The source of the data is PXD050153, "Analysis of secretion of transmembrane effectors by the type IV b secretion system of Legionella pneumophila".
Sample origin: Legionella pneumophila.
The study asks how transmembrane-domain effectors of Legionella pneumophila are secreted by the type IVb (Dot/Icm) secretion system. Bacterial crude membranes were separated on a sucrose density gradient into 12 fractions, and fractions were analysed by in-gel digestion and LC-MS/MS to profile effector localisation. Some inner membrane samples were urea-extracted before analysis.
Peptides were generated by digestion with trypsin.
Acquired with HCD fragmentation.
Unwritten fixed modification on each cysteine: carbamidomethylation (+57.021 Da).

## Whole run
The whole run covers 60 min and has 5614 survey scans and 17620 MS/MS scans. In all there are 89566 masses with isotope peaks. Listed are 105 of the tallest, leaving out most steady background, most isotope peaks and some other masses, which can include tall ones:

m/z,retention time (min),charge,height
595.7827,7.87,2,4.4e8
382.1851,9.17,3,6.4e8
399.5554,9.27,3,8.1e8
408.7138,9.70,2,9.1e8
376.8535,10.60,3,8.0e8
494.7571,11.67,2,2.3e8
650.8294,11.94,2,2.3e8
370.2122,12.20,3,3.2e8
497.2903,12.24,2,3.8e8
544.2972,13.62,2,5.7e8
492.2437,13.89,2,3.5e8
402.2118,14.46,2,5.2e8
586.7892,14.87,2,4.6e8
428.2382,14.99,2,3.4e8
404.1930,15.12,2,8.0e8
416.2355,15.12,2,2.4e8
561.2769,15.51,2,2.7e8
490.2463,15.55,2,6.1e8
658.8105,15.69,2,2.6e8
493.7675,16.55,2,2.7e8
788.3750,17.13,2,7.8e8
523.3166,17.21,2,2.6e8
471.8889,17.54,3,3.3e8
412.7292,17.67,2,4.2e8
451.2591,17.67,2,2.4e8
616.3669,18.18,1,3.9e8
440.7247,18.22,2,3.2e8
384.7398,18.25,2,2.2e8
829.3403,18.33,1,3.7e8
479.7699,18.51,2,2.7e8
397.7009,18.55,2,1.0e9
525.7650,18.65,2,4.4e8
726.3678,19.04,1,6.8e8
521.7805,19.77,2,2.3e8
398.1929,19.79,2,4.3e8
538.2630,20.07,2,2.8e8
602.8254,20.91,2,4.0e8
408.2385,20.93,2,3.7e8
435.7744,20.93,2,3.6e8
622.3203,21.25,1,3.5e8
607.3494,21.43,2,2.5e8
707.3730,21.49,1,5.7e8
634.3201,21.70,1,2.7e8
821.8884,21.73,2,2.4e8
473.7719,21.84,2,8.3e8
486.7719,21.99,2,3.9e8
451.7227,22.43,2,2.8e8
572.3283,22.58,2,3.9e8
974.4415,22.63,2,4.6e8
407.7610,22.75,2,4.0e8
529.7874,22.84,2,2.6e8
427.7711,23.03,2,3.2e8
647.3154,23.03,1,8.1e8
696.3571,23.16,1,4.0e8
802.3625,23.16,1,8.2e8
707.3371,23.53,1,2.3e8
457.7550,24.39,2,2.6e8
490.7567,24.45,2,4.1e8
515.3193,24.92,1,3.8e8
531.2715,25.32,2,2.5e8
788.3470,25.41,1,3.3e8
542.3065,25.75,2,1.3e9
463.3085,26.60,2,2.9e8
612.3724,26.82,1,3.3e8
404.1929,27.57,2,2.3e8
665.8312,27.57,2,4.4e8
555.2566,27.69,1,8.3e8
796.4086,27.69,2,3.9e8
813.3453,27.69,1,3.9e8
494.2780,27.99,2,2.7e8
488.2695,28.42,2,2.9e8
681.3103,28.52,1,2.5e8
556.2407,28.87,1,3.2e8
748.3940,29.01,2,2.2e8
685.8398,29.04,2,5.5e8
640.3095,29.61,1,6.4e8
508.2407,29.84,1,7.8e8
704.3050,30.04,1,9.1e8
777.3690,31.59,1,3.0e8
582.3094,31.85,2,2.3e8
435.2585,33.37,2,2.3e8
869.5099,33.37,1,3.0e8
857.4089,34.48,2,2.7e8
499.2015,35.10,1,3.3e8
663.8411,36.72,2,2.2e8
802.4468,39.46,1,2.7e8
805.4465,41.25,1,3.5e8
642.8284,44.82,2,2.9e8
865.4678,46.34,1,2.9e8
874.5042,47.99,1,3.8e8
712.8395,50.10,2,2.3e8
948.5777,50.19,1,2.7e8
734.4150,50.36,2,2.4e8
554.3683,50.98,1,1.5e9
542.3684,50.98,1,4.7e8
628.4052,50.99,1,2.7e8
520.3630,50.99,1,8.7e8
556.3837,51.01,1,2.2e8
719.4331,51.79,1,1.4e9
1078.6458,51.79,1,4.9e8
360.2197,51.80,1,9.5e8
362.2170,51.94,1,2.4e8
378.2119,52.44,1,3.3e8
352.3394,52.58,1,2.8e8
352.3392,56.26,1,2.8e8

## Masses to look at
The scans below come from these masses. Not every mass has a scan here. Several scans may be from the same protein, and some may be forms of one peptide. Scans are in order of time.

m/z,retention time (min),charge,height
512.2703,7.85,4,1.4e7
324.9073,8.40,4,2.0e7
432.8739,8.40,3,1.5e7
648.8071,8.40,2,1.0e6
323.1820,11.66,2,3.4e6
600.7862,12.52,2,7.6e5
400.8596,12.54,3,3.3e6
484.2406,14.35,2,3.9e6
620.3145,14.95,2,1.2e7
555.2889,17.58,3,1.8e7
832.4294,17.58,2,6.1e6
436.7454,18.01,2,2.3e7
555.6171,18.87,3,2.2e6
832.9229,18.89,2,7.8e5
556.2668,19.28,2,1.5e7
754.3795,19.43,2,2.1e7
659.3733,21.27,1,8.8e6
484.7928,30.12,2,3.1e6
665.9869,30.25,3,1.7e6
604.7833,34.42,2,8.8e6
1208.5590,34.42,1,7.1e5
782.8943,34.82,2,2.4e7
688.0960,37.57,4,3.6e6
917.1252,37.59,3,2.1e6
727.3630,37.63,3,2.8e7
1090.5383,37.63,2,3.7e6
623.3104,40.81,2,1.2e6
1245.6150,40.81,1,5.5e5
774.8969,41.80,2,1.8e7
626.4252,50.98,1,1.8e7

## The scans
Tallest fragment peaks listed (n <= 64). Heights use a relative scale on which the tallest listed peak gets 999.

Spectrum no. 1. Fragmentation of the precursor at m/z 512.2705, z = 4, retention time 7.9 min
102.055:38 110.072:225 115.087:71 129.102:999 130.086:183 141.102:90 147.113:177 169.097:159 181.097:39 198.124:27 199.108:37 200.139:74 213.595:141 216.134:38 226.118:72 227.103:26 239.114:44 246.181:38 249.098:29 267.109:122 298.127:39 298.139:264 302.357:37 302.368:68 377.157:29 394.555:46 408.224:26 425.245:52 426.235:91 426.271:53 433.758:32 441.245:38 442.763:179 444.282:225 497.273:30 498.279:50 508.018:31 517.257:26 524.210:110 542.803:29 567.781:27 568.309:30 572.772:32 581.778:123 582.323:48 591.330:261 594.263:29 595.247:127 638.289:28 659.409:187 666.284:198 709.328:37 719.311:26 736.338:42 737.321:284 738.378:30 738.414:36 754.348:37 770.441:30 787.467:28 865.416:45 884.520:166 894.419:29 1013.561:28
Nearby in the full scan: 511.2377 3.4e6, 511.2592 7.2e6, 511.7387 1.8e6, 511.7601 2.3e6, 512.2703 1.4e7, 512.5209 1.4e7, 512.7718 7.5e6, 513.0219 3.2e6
Interpreted peaks: 102.055 immonium E | 110.072 immonium H | 129.102 y1-18 | 130.086 y1-17 | 141.102 int PA-28 | 147.113 y1 | 169.097 int PA | 181.097 int PT-18 | 198.124 int PQ-28 | 199.108 int PT | 200.139 int AK | 216.134 int SK | 226.118 int PQ | 227.103 int EP | 239.114 a2 | 246.181 y2 | 249.098 b2-18 | 267.109 b2 | 298.127 b5^2+ | 298.139 int PAE | 377.157 b3-18 | 394.555 y11^3+ | 426.235 int KPAE | 426.271 y4-18 | 433.758 y8-18^2+ | 441.245 int PQSK | 442.763 y8^2+ | 444.282 y4 | 498.279 y9-18^2+ | 508.018 p-17^4+ | 517.257 b10^2+ | 524.210 b4 | 542.803 y10^2+ | 572.772 b11-18^2+ | 581.778 b11^2+ | 582.323 y11-18^2+ | 591.330 y11^2+ | 595.247 b5 | 638.289 a6 | 659.409 y6 | 666.284 b6 | 709.328 a7 | 719.311 b7-18 | 737.321 b7 | 770.441 y7-17 | 787.467 y7 | 865.416 b8 | 884.520 y8 | 1013.561 y9
What it could be:
1. HEQQ[+0.9840]AAAKPAEPQSKPTVK	85%
2. HEQ[+0.9840]QAAAKPAEPQSKPTVK	15%
From: UPF0422 protein lpg2959 (lpg2959, Q5ZRC3)

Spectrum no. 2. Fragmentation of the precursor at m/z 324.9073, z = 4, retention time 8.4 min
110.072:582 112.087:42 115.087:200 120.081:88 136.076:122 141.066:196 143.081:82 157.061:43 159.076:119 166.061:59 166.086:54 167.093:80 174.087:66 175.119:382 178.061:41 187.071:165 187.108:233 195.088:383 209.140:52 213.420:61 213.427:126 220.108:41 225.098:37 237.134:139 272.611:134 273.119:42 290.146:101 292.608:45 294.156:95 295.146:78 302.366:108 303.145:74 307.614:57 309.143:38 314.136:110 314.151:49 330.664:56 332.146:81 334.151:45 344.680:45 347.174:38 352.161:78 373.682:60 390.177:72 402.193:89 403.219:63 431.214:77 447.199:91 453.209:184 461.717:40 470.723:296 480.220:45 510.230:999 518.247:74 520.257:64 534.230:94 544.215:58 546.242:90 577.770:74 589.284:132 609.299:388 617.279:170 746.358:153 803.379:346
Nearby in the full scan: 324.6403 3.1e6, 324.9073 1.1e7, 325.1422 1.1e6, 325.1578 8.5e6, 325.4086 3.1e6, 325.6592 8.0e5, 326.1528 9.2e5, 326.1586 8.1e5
Interpreted peaks: 110.072 immonium H | 112.087 immonium R-17 | 115.087 a2 | 136.076 immonium Y | 143.081 b2 | 159.076 int AD-28 | 167.093 int HG-28 | 175.119 y1 | 187.071 int AD | 195.088 int HG | 209.140 int VH-28 | 237.134 int VH | 273.119 y2-17 | 290.146 y2 | 294.156 int VHG | 314.151 y8^3+ | 332.146 int HGH | 347.174 y9^3+ | 352.161 int DVH | 373.682 y6^2+ | 402.193 y7^2+ | 431.214 int VHGH | 453.209 y3 | 461.717 y8-18^2+ | 470.723 y8^2+ | 510.230 y4 | 520.257 y9^2+ | 577.770 y10^2+ | 609.299 y5 | 746.358 y6 | 803.379 y7
What it could be:
1. AADVHGHVGYDR	99%
From: UPF0422 protein lpg2959 (lpg2959, Q5ZRC3) (or a close relative)

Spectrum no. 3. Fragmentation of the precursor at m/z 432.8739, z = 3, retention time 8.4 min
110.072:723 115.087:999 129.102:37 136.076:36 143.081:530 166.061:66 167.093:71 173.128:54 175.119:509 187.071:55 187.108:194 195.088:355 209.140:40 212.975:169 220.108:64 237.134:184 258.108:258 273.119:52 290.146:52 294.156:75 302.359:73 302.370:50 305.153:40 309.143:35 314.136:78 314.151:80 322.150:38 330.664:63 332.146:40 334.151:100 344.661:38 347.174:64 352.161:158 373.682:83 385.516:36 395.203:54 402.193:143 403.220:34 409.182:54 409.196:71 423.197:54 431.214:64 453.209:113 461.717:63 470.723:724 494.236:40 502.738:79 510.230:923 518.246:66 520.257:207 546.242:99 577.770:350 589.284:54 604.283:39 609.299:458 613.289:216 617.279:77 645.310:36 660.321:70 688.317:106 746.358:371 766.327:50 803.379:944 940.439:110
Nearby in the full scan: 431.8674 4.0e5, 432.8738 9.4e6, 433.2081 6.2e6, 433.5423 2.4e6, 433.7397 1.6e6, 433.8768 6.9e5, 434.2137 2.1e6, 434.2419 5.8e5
The same neutral mass as scan 2, at another charge and at about the same time. Recurring here: that scan's y6, y6^2+, y7, y7^2+, y8^2+, y9^2+, y9^3+ and y10^2+.
Interpreted peaks: 110.072 immonium H | 115.087 a2 | 136.076 immonium Y | 143.081 b2 | 167.093 int HG-28 | 175.119 y1 | 187.071 int AD | 195.088 int HG | 209.140 int VH-28 | 237.134 int VH | 258.108 b3 | 273.119 y2-17 | 290.146 y2 | 294.156 int VHG | 305.153 y5^2+ | 332.146 int HGH | 344.661 b7^2+ | 347.174 y9^3+ | 352.161 int DVH | 373.682 y6^2+ | 385.516 y10^3+ | 402.193 y7^2+ | 409.182 int DVHG | 409.196 y11^3+ | 423.197 int ADVH | 431.214 int VHGH | 453.209 y3 | 461.717 y8-18^2+ | 470.723 y8^2+ | 494.236 b5 | 510.230 y4 | 520.257 y9^2+ | 577.770 y10^2+ | 604.283 y11-18^2+ | 609.299 y5 | 613.289 y11^2+ | 660.321 a7 | 688.317 b7 | 746.358 y6 | 803.379 y7 | 940.439 y8
What it could be:
1. AADVHGHVGYDR	99%
From: UPF0422 protein lpg2959 (lpg2959, Q5ZRC3) (or a close relative)

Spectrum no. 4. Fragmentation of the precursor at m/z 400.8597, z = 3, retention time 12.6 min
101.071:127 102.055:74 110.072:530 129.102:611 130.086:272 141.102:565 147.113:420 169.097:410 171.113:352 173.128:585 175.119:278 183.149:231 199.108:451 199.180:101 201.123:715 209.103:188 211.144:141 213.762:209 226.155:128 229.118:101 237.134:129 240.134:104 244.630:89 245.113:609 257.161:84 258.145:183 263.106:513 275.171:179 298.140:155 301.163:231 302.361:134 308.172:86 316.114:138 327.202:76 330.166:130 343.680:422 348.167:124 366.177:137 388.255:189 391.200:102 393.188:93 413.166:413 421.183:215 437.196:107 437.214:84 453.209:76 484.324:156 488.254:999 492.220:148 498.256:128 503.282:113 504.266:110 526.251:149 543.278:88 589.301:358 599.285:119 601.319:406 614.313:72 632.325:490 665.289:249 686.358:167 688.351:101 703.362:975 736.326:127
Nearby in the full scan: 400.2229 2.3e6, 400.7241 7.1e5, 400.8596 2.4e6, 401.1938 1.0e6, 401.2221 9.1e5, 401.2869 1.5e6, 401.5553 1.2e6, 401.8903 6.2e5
Interpreted peaks: 102.055 immonium E | 110.072 immonium H | 201.123 a2 | 229.118 b2 | 245.113 y2 | 437.196 y8^2+ | 453.209 y4 | 665.289 y6 | 736.326 y7
What it could be:
1. VEVHAPDAHPE	90%
From: UPF0422 protein lpg2959 (lpg2959, Q5ZRC3) (or a close relative)

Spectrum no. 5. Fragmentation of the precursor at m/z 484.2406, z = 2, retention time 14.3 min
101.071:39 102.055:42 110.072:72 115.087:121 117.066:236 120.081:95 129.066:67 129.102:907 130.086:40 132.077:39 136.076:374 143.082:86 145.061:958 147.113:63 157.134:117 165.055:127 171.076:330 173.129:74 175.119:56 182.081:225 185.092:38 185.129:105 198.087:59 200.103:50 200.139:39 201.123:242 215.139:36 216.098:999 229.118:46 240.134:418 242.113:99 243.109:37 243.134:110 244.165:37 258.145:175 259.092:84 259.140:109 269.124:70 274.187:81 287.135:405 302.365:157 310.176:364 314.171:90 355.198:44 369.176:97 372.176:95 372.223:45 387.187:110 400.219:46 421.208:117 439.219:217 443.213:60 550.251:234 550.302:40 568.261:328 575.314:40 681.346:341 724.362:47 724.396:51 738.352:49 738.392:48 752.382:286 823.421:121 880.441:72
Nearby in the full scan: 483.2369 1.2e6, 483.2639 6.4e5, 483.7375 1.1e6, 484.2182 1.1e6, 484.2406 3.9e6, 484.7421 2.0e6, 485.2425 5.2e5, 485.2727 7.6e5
Interpreted peaks: 101.071 int GA-28 | 102.055 immonium E | 115.087 int AA-28 | 117.066 a2 | 129.066 int GA | 136.076 immonium Y | 143.082 int AA | 145.061 b2 | 157.134 int AI-28 | 182.081 y1 | 185.129 int AI | 198.087 b3-18 | 200.103 int GAA | 215.139 int IE-28 | 216.098 b3 | 240.134 int EK-18 | 243.134 int IE | 258.145 int EK | 259.092 int EE | 259.140 a4 | 269.124 b4-18 | 287.135 b4 | 310.176 y2 | 314.171 int AIE | 369.176 int EEK-18 | 372.176 int IEE | 372.223 a5 | 387.187 int EEK | 400.219 b5 | 421.208 y3-18 | 439.219 y3 | 443.213 int AIEE | 550.251 y4-18 | 568.261 y4 | 681.346 y5 | 752.382 y6 | 823.421 y7 | 880.441 y8
What it could be:
1. SGAAIEEKY	99%
From: UPF0422 protein lpg2959 (lpg2959, Q5ZRC3) (or a close relative)

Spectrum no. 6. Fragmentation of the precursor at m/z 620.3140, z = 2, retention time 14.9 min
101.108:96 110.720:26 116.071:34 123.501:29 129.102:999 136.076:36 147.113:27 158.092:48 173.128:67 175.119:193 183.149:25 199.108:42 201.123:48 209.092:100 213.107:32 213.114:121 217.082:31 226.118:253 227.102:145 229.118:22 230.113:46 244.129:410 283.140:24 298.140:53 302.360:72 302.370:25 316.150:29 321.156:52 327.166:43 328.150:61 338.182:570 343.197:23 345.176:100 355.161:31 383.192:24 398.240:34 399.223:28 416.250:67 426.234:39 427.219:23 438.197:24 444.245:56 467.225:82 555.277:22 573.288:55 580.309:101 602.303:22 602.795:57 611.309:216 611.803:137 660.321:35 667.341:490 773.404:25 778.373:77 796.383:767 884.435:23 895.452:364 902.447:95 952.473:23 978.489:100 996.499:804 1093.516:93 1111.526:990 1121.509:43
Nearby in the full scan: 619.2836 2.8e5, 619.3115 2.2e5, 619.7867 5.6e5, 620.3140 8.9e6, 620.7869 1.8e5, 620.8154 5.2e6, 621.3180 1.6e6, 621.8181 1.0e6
Interpreted peaks: 101.108 a1 | 136.076 immonium Y | 158.092 y1-17 | 173.128 int TV-28 | 175.119 y1 | 201.123 int TV | 217.082 int DT | 226.118 b2-18 | 227.102 b2-17 | 229.118 int VE | 244.129 b2 | 298.140 int DTV-18 | 316.150 int DTV | 321.156 y2-17 | 327.166 b3-18 | 328.150 b3-17 | 338.182 y2 | 345.176 b3 | 416.250 a4 | 426.234 b4-18 | 427.219 b4-17 | 444.245 b4 | 467.225 y3 | 555.277 b5-18 | 573.288 b5 | 580.309 y4 | 611.309 p-18^2+ | 611.803 p-17^2+ | 660.321 b6 | 667.341 y5 | 773.404 b7 | 778.373 y6-18 | 796.383 y6 | 884.435 b8-18 | 895.452 y7 | 902.447 b8 | 978.489 y8-18 | 996.499 y8 | 1093.516 y9-18 | 1111.526 y9
What it could be:
1. KDTVESIEYR	50%
2. KDTVESLEYR	50%
From: UPF0422 protein lpg2959 (lpg2959, Q5ZRC3) (or a close relative)

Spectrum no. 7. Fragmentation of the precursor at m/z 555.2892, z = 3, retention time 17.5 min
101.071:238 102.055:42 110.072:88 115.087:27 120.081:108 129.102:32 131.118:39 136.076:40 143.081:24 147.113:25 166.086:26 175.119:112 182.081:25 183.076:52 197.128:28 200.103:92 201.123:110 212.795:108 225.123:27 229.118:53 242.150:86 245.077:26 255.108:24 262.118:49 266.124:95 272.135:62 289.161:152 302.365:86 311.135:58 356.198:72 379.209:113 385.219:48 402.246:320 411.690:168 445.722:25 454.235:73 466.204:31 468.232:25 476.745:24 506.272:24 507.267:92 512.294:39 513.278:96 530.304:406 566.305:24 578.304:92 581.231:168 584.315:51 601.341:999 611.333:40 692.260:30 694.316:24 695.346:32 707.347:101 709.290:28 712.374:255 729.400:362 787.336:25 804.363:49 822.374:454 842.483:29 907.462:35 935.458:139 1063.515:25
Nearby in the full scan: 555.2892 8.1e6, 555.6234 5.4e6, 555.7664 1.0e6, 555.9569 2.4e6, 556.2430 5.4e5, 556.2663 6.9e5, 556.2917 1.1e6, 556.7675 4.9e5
Interpreted peaks: 101.071 immonium Q | 102.055 immonium E | 110.072 immonium H | 175.119 y1 | 200.103 int QA | 201.123 int DL-28 | 225.123 b2-17 | 229.118 int DL | 242.150 b2 | 245.077 int ED | 266.124 int QH | 272.135 y2-17 | 289.161 y2 | 379.209 b3 | 385.219 y3-17 | 402.246 y3 | 411.690 b7^2+ | 466.204 int HQAE | 468.232 b8^2+ | 507.267 b4 | 512.294 y4-18 | 513.278 y4-17 | 530.304 y4 | 578.304 b5 | 584.315 y5-17 | 601.341 y5 | 707.347 b6 | 712.374 y6-17 | 729.400 y6 | 804.363 b7-18 | 822.374 b7 | 842.483 y7 | 907.462 a8 | 935.458 b8 | 1063.515 b9
What it could be:
1. LQHQAEDLQAQLNR	99%
From: UPF0422 protein lpg2959 (lpg2959, Q5ZRC3) (or a close relative)

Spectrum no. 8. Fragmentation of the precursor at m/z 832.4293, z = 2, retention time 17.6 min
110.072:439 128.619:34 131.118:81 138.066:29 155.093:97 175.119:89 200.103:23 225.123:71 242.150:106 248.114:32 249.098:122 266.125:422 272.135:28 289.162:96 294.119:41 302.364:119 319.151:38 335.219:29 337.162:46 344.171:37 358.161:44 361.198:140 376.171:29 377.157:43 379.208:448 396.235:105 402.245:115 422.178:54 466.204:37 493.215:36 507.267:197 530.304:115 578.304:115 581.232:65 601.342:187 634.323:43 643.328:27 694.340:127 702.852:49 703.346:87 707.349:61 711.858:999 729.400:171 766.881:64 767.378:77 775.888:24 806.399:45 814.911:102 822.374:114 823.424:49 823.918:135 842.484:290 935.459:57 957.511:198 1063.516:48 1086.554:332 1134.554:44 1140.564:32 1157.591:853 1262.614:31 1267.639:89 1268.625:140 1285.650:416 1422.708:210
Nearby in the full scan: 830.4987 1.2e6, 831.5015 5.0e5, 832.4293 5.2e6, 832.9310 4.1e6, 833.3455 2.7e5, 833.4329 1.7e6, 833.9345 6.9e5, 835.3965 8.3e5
The same neutral mass as scan 7, at another charge and at about the same time. Shared peaks include that scan's b9, y1, y2, y3, y4, y5, y6 and y7.
Interpreted peaks: 110.072 immonium H | 175.119 y1 | 200.103 int QA | 225.123 b2-17 | 242.150 b2 | 266.125 int QH | 272.135 y2-17 | 289.162 y2 | 337.162 int HQA | 358.161 int EDL | 361.198 b3-18 | 379.208 b3 | 402.245 y3 | 466.204 int HQAE | 507.267 b4 | 530.304 y4 | 578.304 b5 | 601.342 y5 | 634.323 y11-18^2+ | 643.328 y11^2+ | 702.852 y12-18^2+ | 703.346 y12-17^2+ | 707.349 b6 | 711.858 y12^2+ | 729.400 y6 | 766.881 y13-18^2+ | 767.378 y13-17^2+ | 775.888 y13^2+ | 822.374 b7 | 823.424 p-18^2+ | 823.918 p-17^2+ | 842.484 y7 | 935.459 b8 | 957.511 y8 | 1063.516 b9 | 1086.554 y9 | 1134.554 b10 | 1140.564 y10-17 | 1157.591 y10 | 1262.614 b11 | 1267.639 y11-18 | 1268.625 y11-17 | 1285.650 y11 | 1422.708 y12
What it could be:
1. LQHQAEDLQAQLNR	99%
From: UPF0422 protein lpg2959 (lpg2959, Q5ZRC3) (or a close relative)

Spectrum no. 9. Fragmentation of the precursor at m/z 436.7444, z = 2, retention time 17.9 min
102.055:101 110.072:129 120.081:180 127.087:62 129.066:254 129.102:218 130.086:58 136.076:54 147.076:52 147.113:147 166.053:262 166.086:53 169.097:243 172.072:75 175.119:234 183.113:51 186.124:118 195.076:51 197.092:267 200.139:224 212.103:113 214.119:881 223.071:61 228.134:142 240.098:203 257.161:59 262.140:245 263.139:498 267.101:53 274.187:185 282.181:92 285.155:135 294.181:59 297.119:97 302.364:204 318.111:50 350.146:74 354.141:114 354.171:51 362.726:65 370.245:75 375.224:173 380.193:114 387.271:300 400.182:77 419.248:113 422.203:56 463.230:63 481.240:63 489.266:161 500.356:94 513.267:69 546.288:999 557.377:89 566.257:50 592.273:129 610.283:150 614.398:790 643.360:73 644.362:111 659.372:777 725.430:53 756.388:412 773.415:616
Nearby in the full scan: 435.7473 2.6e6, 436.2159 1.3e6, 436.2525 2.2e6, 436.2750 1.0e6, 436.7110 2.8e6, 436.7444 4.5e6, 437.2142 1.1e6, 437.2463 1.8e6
Interpreted peaks: 129.102 y1-18 | 130.086 y1-17 | 147.113 y1 | 172.072 int GN | 186.124 a2 | 197.092 b2-17 | 200.139 int NI-28 | 214.119 b2 | 228.134 int NI | 262.140 y2 | 285.155 int NIG | 375.224 y3 | 400.182 int GNLD | 481.240 b5-17 | 489.266 y4 | 546.288 y5 | 659.372 y6 | 756.388 y7-17 | 773.415 y7
What it could be:
1. VNIGNLDK	99%
From: UPF0422 protein lpg2959 (lpg2959, Q5ZRC3) (or a close relative)

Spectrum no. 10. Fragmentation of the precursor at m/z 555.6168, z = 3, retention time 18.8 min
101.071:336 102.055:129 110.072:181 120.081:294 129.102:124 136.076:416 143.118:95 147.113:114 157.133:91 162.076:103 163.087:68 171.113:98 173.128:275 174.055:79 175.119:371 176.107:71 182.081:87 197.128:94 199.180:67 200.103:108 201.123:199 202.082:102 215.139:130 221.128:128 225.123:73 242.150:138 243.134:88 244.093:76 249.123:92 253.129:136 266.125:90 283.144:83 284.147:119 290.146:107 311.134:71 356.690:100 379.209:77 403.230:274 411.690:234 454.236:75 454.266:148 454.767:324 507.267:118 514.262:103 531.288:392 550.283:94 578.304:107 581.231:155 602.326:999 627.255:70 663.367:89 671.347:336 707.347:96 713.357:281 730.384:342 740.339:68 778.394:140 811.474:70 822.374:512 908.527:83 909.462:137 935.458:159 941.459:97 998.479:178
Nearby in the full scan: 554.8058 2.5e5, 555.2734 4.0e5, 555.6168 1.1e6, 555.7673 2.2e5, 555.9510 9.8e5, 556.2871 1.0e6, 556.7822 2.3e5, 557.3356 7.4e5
Compared with scan 7, this peptide measures about 0.98 Da heavier. Shared peaks include scan 7's b3, b4, b5, b6, b7, b7^2+, b8 and y1. Shifted by that mass: scan 7's y2 to 290.146, y3 to 403.230, y4 to 531.288, y5 to 602.326, y6 to 730.384.
Interpreted peaks: 101.071 immonium Q | 102.055 immonium E | 110.072 immonium H | 175.119 y1 | 200.103 int QA | 225.123 b2-17 | 242.150 b2 | 266.125 int QH | 290.146 y2 | 379.209 b3 | 403.230 y3 | 411.690 b7^2+ | 507.267 b4 | 514.262 y4-17 | 531.288 y4 | 578.304 b5 | 602.326 y5 | 707.347 b6 | 713.357 y6-17 | 730.384 y6 | 822.374 b7 | 935.458 b8
What it could be:
1. LQHQAEDLQAQLN[+0.9840]R	99%
From: UPF0422 protein lpg2959 (lpg2959, Q5ZRC3) (or a close relative)

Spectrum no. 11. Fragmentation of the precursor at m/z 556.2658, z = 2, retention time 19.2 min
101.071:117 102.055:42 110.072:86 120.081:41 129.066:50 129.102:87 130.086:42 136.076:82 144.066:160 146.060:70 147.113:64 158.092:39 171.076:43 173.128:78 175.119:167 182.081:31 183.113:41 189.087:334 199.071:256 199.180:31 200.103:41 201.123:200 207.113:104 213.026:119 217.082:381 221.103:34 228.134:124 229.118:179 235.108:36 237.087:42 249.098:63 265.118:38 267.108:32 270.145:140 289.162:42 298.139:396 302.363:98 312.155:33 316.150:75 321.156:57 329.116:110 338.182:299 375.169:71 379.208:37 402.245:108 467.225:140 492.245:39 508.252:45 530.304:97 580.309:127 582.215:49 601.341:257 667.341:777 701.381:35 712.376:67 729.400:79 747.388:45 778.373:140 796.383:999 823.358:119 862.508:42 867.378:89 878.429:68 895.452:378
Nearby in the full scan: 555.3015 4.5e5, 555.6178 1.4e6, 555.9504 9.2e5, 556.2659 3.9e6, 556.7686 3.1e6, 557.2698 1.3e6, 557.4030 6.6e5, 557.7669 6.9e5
Interpreted peaks: 102.055 immonium E | 136.076 immonium Y | 158.092 y1-17 | 173.128 int TV-28 | 175.119 y1 | 183.113 int TV-18 | 189.087 a2 | 199.071 b2-18 | 201.123 int TV | 217.082 b2 | 229.118 int VE | 298.139 b3-18 | 316.150 b3 | 321.156 y2-17 | 338.182 y2 | 467.225 y3 | 580.309 y4 | 667.341 y5 | 778.373 y6-18 | 796.383 y6 | 878.429 y7-17 | 895.452 y7
What it could be:
1. DTVESIEYR	50%
2. DTVESLEYR	50%
From: UPF0422 protein lpg2959 (lpg2959, Q5ZRC3) (or a close relative)

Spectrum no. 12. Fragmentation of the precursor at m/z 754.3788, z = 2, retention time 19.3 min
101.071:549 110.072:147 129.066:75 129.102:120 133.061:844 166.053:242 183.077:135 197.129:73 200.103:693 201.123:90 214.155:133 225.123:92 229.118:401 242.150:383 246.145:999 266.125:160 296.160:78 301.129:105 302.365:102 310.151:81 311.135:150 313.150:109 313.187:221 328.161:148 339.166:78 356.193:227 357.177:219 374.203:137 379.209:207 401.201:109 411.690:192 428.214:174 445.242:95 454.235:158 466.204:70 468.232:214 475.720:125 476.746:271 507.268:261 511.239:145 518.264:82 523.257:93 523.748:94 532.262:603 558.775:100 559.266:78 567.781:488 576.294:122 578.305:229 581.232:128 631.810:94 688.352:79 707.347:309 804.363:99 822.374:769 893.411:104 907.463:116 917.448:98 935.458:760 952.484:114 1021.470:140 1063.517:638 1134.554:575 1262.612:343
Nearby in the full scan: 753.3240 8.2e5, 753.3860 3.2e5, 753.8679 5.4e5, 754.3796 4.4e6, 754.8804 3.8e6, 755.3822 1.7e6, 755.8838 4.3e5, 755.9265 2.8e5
Compared with scan 8, the neutral mass is about 156.10 Da lighter. The peaks in common include scan 8's b4, b5, b6, b7, b8, b9, b10 and b11. Shifted by that mass: that scan's y2 to 133.061 (y1 here), y3 to 246.145 (y2 here), y4 to 374.203 (y3 here), y5 to 445.242 (y4 here).
Interpreted peaks: 101.071 immonium Q | 110.072 immonium H | 133.061 y1 | 200.103 int QA | 214.155 a2 | 225.123 b2-17 | 229.118 y2-17 | 242.150 b2 | 246.145 y2 | 266.125 int QH | 313.187 int LQA | 328.161 int QAQ | 356.193 y3-18 | 357.177 y3-17 | 374.203 y3 | 379.209 b3 | 411.690 b7^2+ | 428.214 y4-17 | 445.242 y4 | 466.204 int HQAE | 468.232 b8^2+ | 507.268 b4 | 523.257 b9-18^2+ | 523.748 b9-17^2+ | 532.262 b9^2+ | 558.775 b10-18^2+ | 559.266 b10-17^2+ | 567.781 b10^2+ | 578.305 b5 | 631.810 b11^2+ | 688.352 b12^2+ | 707.347 b6 | 804.363 b7-18 | 822.374 b7 | 907.463 a8 | 917.448 b8-18 | 935.458 b8 | 1063.517 b9 | 1134.554 b10 | 1262.612 b11
What it could be:
1. LQHQAEDLQAQLN	99%
From: UPF0422 protein lpg2959 (lpg2959, Q5ZRC3) (or a close relative)

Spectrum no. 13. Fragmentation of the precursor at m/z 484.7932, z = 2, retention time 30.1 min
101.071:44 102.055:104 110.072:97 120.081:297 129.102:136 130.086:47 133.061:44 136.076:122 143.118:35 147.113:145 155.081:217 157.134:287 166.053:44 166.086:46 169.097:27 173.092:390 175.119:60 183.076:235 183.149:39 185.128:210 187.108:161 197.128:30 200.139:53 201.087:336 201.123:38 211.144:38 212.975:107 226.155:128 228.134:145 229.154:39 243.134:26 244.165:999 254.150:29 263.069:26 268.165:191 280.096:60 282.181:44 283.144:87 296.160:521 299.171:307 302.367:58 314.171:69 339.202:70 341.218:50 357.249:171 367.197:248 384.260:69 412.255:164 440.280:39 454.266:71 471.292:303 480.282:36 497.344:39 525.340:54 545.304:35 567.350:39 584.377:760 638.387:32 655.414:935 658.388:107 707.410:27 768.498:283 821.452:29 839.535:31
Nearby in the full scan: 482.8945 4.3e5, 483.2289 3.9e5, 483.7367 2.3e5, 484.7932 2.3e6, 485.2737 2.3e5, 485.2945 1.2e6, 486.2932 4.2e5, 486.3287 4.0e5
Interpreted peaks: 102.055 a1 | 129.102 y1-18 | 130.086 y1-17 | 147.113 y1 | 157.134 int AL-28 | 173.092 a2 | 183.076 b2-18 | 183.149 int LP-28 | 185.128 int AL | 200.139 int LN-28 | 201.087 b2 | 211.144 int LP | 226.155 y2-18 | 228.134 int LN | 244.165 y2 | 296.160 b3-18 | 299.171 int ALN | 314.171 b3 | 341.218 int LNL | 357.249 y3 | 367.197 b4-18 | 412.255 int LALN | 454.266 y4-17 | 471.292 y4 | 480.282 b5-18 | 567.350 y5-17 | 584.377 y5 | 638.387 y6-17 | 655.414 y6 | 707.410 b7-18 | 768.498 y7 | 839.535 y8
What it could be:
1. EALALNLPK	99%
From: UPF0422 protein lpg2959 (lpg2959, Q5ZRC3) (or a close relative)

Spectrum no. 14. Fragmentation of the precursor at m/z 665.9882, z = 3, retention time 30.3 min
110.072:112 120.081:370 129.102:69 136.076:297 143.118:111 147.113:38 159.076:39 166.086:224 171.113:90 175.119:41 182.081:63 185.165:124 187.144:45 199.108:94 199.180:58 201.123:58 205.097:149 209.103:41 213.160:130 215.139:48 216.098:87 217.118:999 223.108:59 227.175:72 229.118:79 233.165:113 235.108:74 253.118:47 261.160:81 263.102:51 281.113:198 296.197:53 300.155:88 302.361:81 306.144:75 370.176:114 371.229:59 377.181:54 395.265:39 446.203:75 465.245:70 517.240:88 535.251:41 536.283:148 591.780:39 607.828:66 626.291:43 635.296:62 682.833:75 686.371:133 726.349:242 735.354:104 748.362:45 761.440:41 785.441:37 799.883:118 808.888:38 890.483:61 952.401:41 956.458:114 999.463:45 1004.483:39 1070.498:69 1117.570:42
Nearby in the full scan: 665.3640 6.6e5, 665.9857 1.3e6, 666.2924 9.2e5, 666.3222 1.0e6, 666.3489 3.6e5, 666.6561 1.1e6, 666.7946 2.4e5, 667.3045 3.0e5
Interpreted peaks: 110.072 immonium H | 120.081 immonium F | 136.076 immonium Y | 199.108 y2-18 | 201.123 a2 | 209.103 int HA | 217.118 y2 | 229.118 b2 | 235.108 int SF | 465.245 b4 | 536.283 b5 | 591.780 b11^2+ | 626.291 b12-18^2+ | 635.296 b12^2+ | 682.833 b13-18^2+ | 726.349 b14-18^2+ | 735.354 b14^2+ | 748.362 b7 | 799.883 b15-18^2+ | 808.888 b15^2+ | 956.458 b9
What it could be:
1. VEVHAPDAHPESISFYPT	99%
From: UPF0422 protein lpg2959 (lpg2959, Q5ZRC3) (or a close relative)

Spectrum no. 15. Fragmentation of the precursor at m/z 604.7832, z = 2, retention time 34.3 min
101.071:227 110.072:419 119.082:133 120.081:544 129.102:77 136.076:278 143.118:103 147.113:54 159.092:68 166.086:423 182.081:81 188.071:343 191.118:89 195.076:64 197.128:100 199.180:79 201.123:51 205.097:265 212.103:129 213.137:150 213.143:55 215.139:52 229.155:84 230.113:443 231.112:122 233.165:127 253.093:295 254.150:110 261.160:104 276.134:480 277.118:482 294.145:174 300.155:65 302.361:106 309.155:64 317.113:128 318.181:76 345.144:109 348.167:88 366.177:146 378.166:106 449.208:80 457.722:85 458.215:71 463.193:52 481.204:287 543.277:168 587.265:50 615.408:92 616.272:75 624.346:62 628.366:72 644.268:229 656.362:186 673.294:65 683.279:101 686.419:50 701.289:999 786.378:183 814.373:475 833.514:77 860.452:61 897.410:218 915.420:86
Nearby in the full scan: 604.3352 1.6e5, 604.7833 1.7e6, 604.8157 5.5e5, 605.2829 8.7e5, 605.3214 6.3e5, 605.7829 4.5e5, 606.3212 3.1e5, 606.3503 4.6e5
Interpreted peaks: 101.071 immonium Q | 110.072 immonium H | 120.081 immonium F | 136.076 immonium Y | 166.086 y1 | 197.128 int LT-18 | 212.103 int TQ-18 | 215.139 int LT | 230.113 int TQ | 253.093 b2 | 276.134 y2-18 | 277.118 y2-17 | 294.145 y2 | 348.167 b3-18 | 366.177 b3 | 378.166 y3-17 | 449.208 b8-18^2+ | 458.215 b8^2+ | 463.193 b4-18 | 481.204 b4 | 616.272 a5 | 644.268 b5 | 673.294 a6 | 683.279 b6-18 | 701.289 b6 | 786.378 a7 | 814.373 b7 | 897.410 b8-18 | 915.420 b8
What it could be:
1. HDIDYGLTQF	99%
From: UPF0422 protein lpg2959 (lpg2959, Q5ZRC3) (or a close relative)

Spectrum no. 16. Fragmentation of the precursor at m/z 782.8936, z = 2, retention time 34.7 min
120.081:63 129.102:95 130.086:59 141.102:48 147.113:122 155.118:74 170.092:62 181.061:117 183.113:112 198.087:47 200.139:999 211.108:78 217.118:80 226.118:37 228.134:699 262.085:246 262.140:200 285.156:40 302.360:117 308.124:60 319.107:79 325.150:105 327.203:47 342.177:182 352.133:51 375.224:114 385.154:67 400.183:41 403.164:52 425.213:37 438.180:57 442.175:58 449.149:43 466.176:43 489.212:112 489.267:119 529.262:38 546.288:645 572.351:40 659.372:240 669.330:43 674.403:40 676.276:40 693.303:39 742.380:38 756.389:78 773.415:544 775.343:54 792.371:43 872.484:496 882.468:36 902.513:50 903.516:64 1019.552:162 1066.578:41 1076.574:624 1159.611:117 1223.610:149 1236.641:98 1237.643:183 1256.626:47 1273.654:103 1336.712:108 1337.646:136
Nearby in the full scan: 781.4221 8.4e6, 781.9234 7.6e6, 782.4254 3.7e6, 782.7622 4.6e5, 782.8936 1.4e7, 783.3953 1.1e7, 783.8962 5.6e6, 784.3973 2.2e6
Relative to scan 9, this peptide measures about 692.30 Da heavier. Shared peaks include scan 9's y1, y2, y3, y4, y5, y6 and y7.
Interpreted peaks: 120.081 immonium F | 129.102 y1-18 | 130.086 y1-17 | 147.113 y1 | 200.139 a2 | 211.108 b2-17 | 228.134 b2 | 262.085 int NM[+15.9949] | 262.140 y2 | 285.156 int NIG | 319.107 int NM[+15.9949]G | 325.150 b3-17 | 327.203 int VNI | 342.177 b3 | 352.133 int M[+15.9949]GF | 375.224 y3 | 400.183 int GNLD | 425.213 b4-64 | 466.176 int NM[+15.9949]GF | 489.212 b4 | 489.267 y4 | 529.262 y5-17 | 546.288 y5 | 659.372 y6 | 669.330 y12^2+ | 676.276 b6-17 | 693.303 b6 | 756.389 y7-17 | 773.415 y7 | 775.343 b7-17 | 792.371 b7 | 872.484 y8 | 1019.552 y9 | 1076.574 y10 | 1159.611 y11-64 | 1223.610 y11 | 1273.654 y12-64 | 1337.646 y12
What it could be:
1. NLNM[+15.9949]GFVNIGNLDK	99%
From: UPF0422 protein lpg2959 (lpg2959, Q5ZRC3) (or a close relative)

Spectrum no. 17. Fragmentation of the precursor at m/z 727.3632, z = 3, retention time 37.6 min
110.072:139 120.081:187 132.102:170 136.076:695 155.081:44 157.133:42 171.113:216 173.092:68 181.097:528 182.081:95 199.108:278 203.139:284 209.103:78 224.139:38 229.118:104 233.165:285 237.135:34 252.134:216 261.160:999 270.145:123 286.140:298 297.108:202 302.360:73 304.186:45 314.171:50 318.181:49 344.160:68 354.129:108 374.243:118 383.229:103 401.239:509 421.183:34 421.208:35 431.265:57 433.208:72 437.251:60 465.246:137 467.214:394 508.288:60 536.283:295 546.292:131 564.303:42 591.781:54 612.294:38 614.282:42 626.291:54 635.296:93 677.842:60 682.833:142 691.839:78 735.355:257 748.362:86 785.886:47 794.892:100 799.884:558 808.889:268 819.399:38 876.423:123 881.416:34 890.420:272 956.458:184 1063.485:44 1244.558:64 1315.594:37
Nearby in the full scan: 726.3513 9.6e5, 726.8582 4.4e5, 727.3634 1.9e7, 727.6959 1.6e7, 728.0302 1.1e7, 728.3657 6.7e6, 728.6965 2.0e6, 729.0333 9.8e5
Relative to scan 14, the neutral mass is about 184.12 Da heavier. Shared peaks include scan 14's b4, b5, b7, b9, b11^2+, b12^2+, b14^2+ and b15^2+. Shifted by that mass: that scan's y2 to 401.239 (y4 here).
Interpreted peaks: 110.072 immonium H | 120.081 immonium F | 132.102 y1 | 136.076 immonium Y | 155.081 int TA-18 | 171.113 int PT-28 | 173.092 int TA | 181.097 int PT-18 | 199.108 int PT | 203.139 y2 | 209.103 int HA | 229.118 b2 | 237.135 int VH | 252.134 int PTA-18 | 270.145 int PTA | 304.186 y3 | 383.229 y4-18 | 401.239 y4 | 421.183 int HAPD | 433.208 int YPTA | 437.251 a4 | 465.246 b4 | 508.288 a5 | 536.283 b5 | 546.292 y5-18 | 564.303 y5 | 591.781 b11^2+ | 626.291 b12-18^2+ | 635.296 b12^2+ | 682.833 b13-18^2+ | 691.839 b13^2+ | 735.355 b14^2+ | 748.362 b7 | 799.884 b15-18^2+ | 808.889 b15^2+ | 819.399 b8 | 881.416 b16-18^2+ | 890.420 b16^2+ | 956.458 b9
What it could be:
1. VEVHAPDAHPESISFYPTAL	99%
From: UPF0422 protein lpg2959 (lpg2959, Q5ZRC3) (or a close relative)

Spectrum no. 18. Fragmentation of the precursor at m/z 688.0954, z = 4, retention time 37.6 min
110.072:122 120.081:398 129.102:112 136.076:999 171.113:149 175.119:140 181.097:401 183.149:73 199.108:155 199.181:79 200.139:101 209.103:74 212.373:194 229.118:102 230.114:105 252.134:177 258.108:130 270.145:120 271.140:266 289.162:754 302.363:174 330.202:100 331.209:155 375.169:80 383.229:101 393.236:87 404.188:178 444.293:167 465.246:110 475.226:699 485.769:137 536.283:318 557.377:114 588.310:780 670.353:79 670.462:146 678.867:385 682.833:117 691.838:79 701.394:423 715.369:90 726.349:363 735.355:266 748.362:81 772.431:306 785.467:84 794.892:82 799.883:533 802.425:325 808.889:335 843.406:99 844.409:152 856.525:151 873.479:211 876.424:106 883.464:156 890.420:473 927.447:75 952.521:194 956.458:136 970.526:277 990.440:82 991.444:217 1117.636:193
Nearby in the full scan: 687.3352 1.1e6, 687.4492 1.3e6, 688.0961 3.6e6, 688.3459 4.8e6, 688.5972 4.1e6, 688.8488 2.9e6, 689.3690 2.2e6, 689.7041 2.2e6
Compared with scan 17, the neutral mass is about 569.28 Da heavier. The peaks in common include that scan's b4, b5, b7, b9, b13^2+, b14^2+, b15^2+ and b16^2+. Shifted by that mass: scan 17's y1 to 701.394 (y6 here), y2 to 772.431 (y7 here), y3 to 873.479 (y8 here), y4 to 970.526 (y9 here).
Interpreted peaks: 110.072 immonium H | 120.081 immonium F | 136.076 immonium Y | 171.113 int PT-28 | 175.119 y1 | 181.097 int PT-18 | 199.108 int PT | 209.103 int HA | 229.118 b2 | 252.134 int PTA-18 | 270.145 int PTA | 289.162 y2 | 383.229 int PTAL | 404.188 y3 | 465.246 b4 | 475.226 y4 | 485.769 y9^2+ | 536.283 b5 | 588.310 y5 | 682.833 b13-18^2+ | 691.838 b13^2+ | 701.394 y6 | 726.349 b14-18^2+ | 735.355 b14^2+ | 748.362 b7 | 772.431 y7 | 799.883 b15-18^2+ | 808.889 b15^2+ | 873.479 y8 | 890.420 b16^2+ | 952.521 y9-18 | 956.458 b9 | 970.526 y9
What it could be:
1. VEVHAPDAHPESISFYPTALIADNR	99%
From: UPF0422 protein lpg2959 (lpg2959, Q5ZRC3) (or a close relative)
Another precursor seems to contribute: QEFNGELILGVR (2+, m/z 687.87): 258.108 b2 | 331.209 y3 | 444.293 y4 | 557.377 y5 | 670.462 y6 | 856.525 y8 | 1117.636 y10

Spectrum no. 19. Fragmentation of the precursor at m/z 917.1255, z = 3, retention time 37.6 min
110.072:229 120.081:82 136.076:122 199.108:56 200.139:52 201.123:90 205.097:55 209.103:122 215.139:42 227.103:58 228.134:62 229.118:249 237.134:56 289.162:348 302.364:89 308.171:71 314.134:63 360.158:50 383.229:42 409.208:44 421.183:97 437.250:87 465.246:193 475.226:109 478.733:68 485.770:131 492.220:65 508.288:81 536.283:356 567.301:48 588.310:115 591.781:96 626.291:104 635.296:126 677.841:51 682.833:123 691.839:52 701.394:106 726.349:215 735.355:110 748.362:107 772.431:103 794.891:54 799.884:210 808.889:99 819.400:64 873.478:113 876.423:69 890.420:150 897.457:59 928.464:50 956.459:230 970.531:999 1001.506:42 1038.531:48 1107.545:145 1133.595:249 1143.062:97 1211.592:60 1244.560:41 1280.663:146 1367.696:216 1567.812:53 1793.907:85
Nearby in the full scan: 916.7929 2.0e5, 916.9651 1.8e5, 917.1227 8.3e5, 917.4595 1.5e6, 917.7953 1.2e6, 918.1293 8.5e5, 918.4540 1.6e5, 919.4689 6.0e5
The same neutral mass as scan 18, at another charge and at about the same time. The peaks in common include scan 18's y2, y4, y5, y6, y7, y8, y9 and y9^2+.
Interpreted peaks: 110.072 immonium H | 120.081 immonium F | 136.076 immonium Y | 199.108 int PT | 201.123 a2 | 209.103 int HA | 227.103 int PE | 229.118 b2 | 237.134 int VH | 289.162 y2 | 308.171 int VHA | 314.134 int PES | 383.229 int PTAL | 421.183 int HAPD | 437.250 a4 | 465.246 b4 | 475.226 y4 | 478.733 b9^2+ | 485.770 y9^2+ | 508.288 a5 | 536.283 b5 | 567.301 y10^2+ | 588.310 y5 | 591.781 b11^2+ | 626.291 b12-18^2+ | 635.296 b12^2+ | 682.833 b13-18^2+ | 691.839 b13^2+ | 701.394 y6 | 726.349 b14-18^2+ | 735.355 b14^2+ | 748.362 b7 | 772.431 y7 | 799.884 b15-18^2+ | 808.889 b15^2+ | 819.400 b8 | 873.478 y8 | 890.420 b16^2+ | 897.457 y16^2+ | 928.464 a9 | 956.459 b9 | 970.531 y9 | 1001.506 y18^2+ | 1107.545 y20^2+ | 1133.595 y10 | 1143.062 y21^2+ | 1211.592 y22^2+ | 1280.663 y11 | 1367.696 y12 | 1567.812 y14 | 1793.907 y16
What it could be:
1. VEVHAPDAHPESISFYPTALIADNR	99%
From: UPF0422 protein lpg2959 (lpg2959, Q5ZRC3) (or a close relative)

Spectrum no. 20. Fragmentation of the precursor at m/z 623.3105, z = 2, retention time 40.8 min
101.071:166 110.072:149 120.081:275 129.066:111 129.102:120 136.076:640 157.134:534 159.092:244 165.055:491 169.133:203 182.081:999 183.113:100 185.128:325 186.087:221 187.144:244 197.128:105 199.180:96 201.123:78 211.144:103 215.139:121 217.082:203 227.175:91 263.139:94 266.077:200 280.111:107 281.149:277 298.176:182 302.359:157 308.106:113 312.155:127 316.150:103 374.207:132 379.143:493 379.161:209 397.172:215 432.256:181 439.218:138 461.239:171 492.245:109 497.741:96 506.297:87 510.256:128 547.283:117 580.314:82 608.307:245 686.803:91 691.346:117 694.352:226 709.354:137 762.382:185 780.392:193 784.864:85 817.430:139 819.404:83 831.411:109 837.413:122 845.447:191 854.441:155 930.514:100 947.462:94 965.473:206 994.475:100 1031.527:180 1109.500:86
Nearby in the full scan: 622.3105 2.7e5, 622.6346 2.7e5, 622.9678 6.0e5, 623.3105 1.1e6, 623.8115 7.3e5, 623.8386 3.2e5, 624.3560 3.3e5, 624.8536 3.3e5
Interpreted peaks: 101.071 immonium Q | 120.081 immonium F | 136.076 immonium Y | 182.081 y1 | 263.139 y2-18 | 281.149 y2 | 298.176 b3 | 374.207 int PLY | 461.239 b4 | 580.314 a5 | 608.307 b5 | 691.346 b6-18 | 709.354 b6 | 762.382 b7-18 | 780.392 b7 | 819.404 b8-18 | 837.413 b8 | 947.462 b9-18 | 965.473 b9
What it could be:
1. SPLYFTAGQVY	98%
From: UPF0422 protein lpg2959 (lpg2959, Q5ZRC3) (or a close relative)

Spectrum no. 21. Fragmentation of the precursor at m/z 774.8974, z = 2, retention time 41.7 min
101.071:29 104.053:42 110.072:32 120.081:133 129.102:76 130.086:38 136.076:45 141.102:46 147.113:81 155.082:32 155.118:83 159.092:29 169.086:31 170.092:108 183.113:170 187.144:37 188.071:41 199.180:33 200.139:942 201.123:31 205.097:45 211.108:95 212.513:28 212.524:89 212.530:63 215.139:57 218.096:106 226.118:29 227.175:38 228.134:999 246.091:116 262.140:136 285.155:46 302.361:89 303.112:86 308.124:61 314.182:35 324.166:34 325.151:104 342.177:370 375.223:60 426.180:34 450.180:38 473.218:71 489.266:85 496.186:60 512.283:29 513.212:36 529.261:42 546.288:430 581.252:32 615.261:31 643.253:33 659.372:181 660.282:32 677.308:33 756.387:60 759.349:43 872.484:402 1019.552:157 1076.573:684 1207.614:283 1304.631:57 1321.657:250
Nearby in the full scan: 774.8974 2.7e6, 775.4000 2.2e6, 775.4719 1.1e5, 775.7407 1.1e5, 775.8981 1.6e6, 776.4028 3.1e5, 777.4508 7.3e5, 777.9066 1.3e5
Relative to scan 16, the neutral mass is about 15.99 Da lighter. Recurring here: scan 16's y2, y3, y4, y5, y6, y8, y9 and y10. Shifted by that mass: that scan's b4 to 473.218, b6 to 677.308, y11 to 1207.614, y12 to 1321.657.
Interpreted peaks: 104.053 immonium M | 120.081 immonium F | 129.102 y1-18 | 130.086 y1-17 | 147.113 y1 | 200.139 a2 | 205.097 int GF | 211.108 b2-17 | 218.096 int NM-28 | 228.134 b2 | 246.091 int NM | 262.140 y2 | 285.155 int NIG | 303.112 int NMG | 314.182 a3 | 324.166 b3-18 | 325.151 b3-17 | 342.177 b3 | 375.223 y3 | 450.180 int NMGF | 473.218 b4 | 489.266 y4 | 513.212 b5-17 | 529.261 y5-17 | 546.288 y5 | 659.372 y6 | 660.282 b6-17 | 677.308 b6 | 756.387 y7-17 | 759.349 b7-17 | 872.484 y8 | 1019.552 y9 | 1076.573 y10 | 1207.614 y11 | 1304.631 y12-17 | 1321.657 y12
What it could be:
1. NLNMGFVNIGNLDK	99%
From: UPF0422 protein lpg2959 (lpg2959, Q5ZRC3) (or a close relative)

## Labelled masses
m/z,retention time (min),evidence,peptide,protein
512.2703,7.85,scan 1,HEQQ[+0.9840]AAAKPAEPQSKPTVK (site uncertain),lpg2959
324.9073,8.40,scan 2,AADVHGHVGYDR,lpg2959 (or a close relative)
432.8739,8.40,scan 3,AADVHGHVGYDR,lpg2959 (or a close relative)
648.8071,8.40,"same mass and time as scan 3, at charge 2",AADVHGHVGYDR,lpg2959 (or a close relative)
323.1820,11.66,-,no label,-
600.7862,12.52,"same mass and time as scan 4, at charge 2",VEVHAPDAHPE,lpg2959 (or a close relative)
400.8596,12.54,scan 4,VEVHAPDAHPE,lpg2959 (or a close relative)
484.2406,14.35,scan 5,SGAAIEEKY,lpg2959 (or a close relative)
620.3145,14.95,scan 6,KDTVESIEYR (I or L uncertain),lpg2959 (or a close relative)
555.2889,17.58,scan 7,LQHQAEDLQAQLNR,lpg2959 (or a close relative)
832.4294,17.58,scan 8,LQHQAEDLQAQLNR,lpg2959 (or a close relative)
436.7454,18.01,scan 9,VNIGNLDK,lpg2959 (or a close relative)
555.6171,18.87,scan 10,LQHQAEDLQAQLN[+0.9840]R,lpg2959 (or a close relative)
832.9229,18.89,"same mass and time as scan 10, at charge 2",LQHQAEDLQAQLN[+0.9840]R,lpg2959 (or a close relative)
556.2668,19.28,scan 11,DTVESIEYR (I or L uncertain),lpg2959 (or a close relative)
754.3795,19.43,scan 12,LQHQAEDLQAQLN,lpg2959 (or a close relative)
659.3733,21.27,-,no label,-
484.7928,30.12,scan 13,EALALNLPK,lpg2959 (or a close relative)
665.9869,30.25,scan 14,VEVHAPDAHPESISFYPT,lpg2959 (or a close relative)
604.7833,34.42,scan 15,HDIDYGLTQF,lpg2959 (or a close relative)
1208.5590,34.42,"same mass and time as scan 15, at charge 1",HDIDYGLTQF,lpg2959 (or a close relative)
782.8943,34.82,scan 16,NLNM[+15.9949]GFVNIGNLDK,lpg2959 (or a close relative)
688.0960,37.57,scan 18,VEVHAPDAHPESISFYPTALIADNR,lpg2959 (or a close relative)
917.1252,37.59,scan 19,VEVHAPDAHPESISFYPTALIADNR,lpg2959 (or a close relative)
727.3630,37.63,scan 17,VEVHAPDAHPESISFYPTAL,lpg2959 (or a close relative)
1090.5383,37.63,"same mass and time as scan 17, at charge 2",VEVHAPDAHPESISFYPTAL,lpg2959 (or a close relative)
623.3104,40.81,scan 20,SPLYFTAGQVY,lpg2959 (or a close relative)
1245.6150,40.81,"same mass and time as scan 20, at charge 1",SPLYFTAGQVY,lpg2959 (or a close relative)
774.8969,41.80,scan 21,NLNMGFVNIGNLDK,lpg2959 (or a close relative)
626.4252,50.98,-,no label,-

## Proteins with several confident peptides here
- Scans 1, 2, 3, 4, 5, 6, 7, 8, 9, 10, 11, 12, 13, 14, 15, 16, 17, 18, 19, 20 and 21: 16 peptides of UPF0422 protein lpg2959 (lpg2959, Q5ZRC3). These scans cover residues 32-45, 60-87, 92-116, 247-271, 390-401, 458-466 and 479-498 of its 530 residues. 15 of the peptides could also come from a close relative.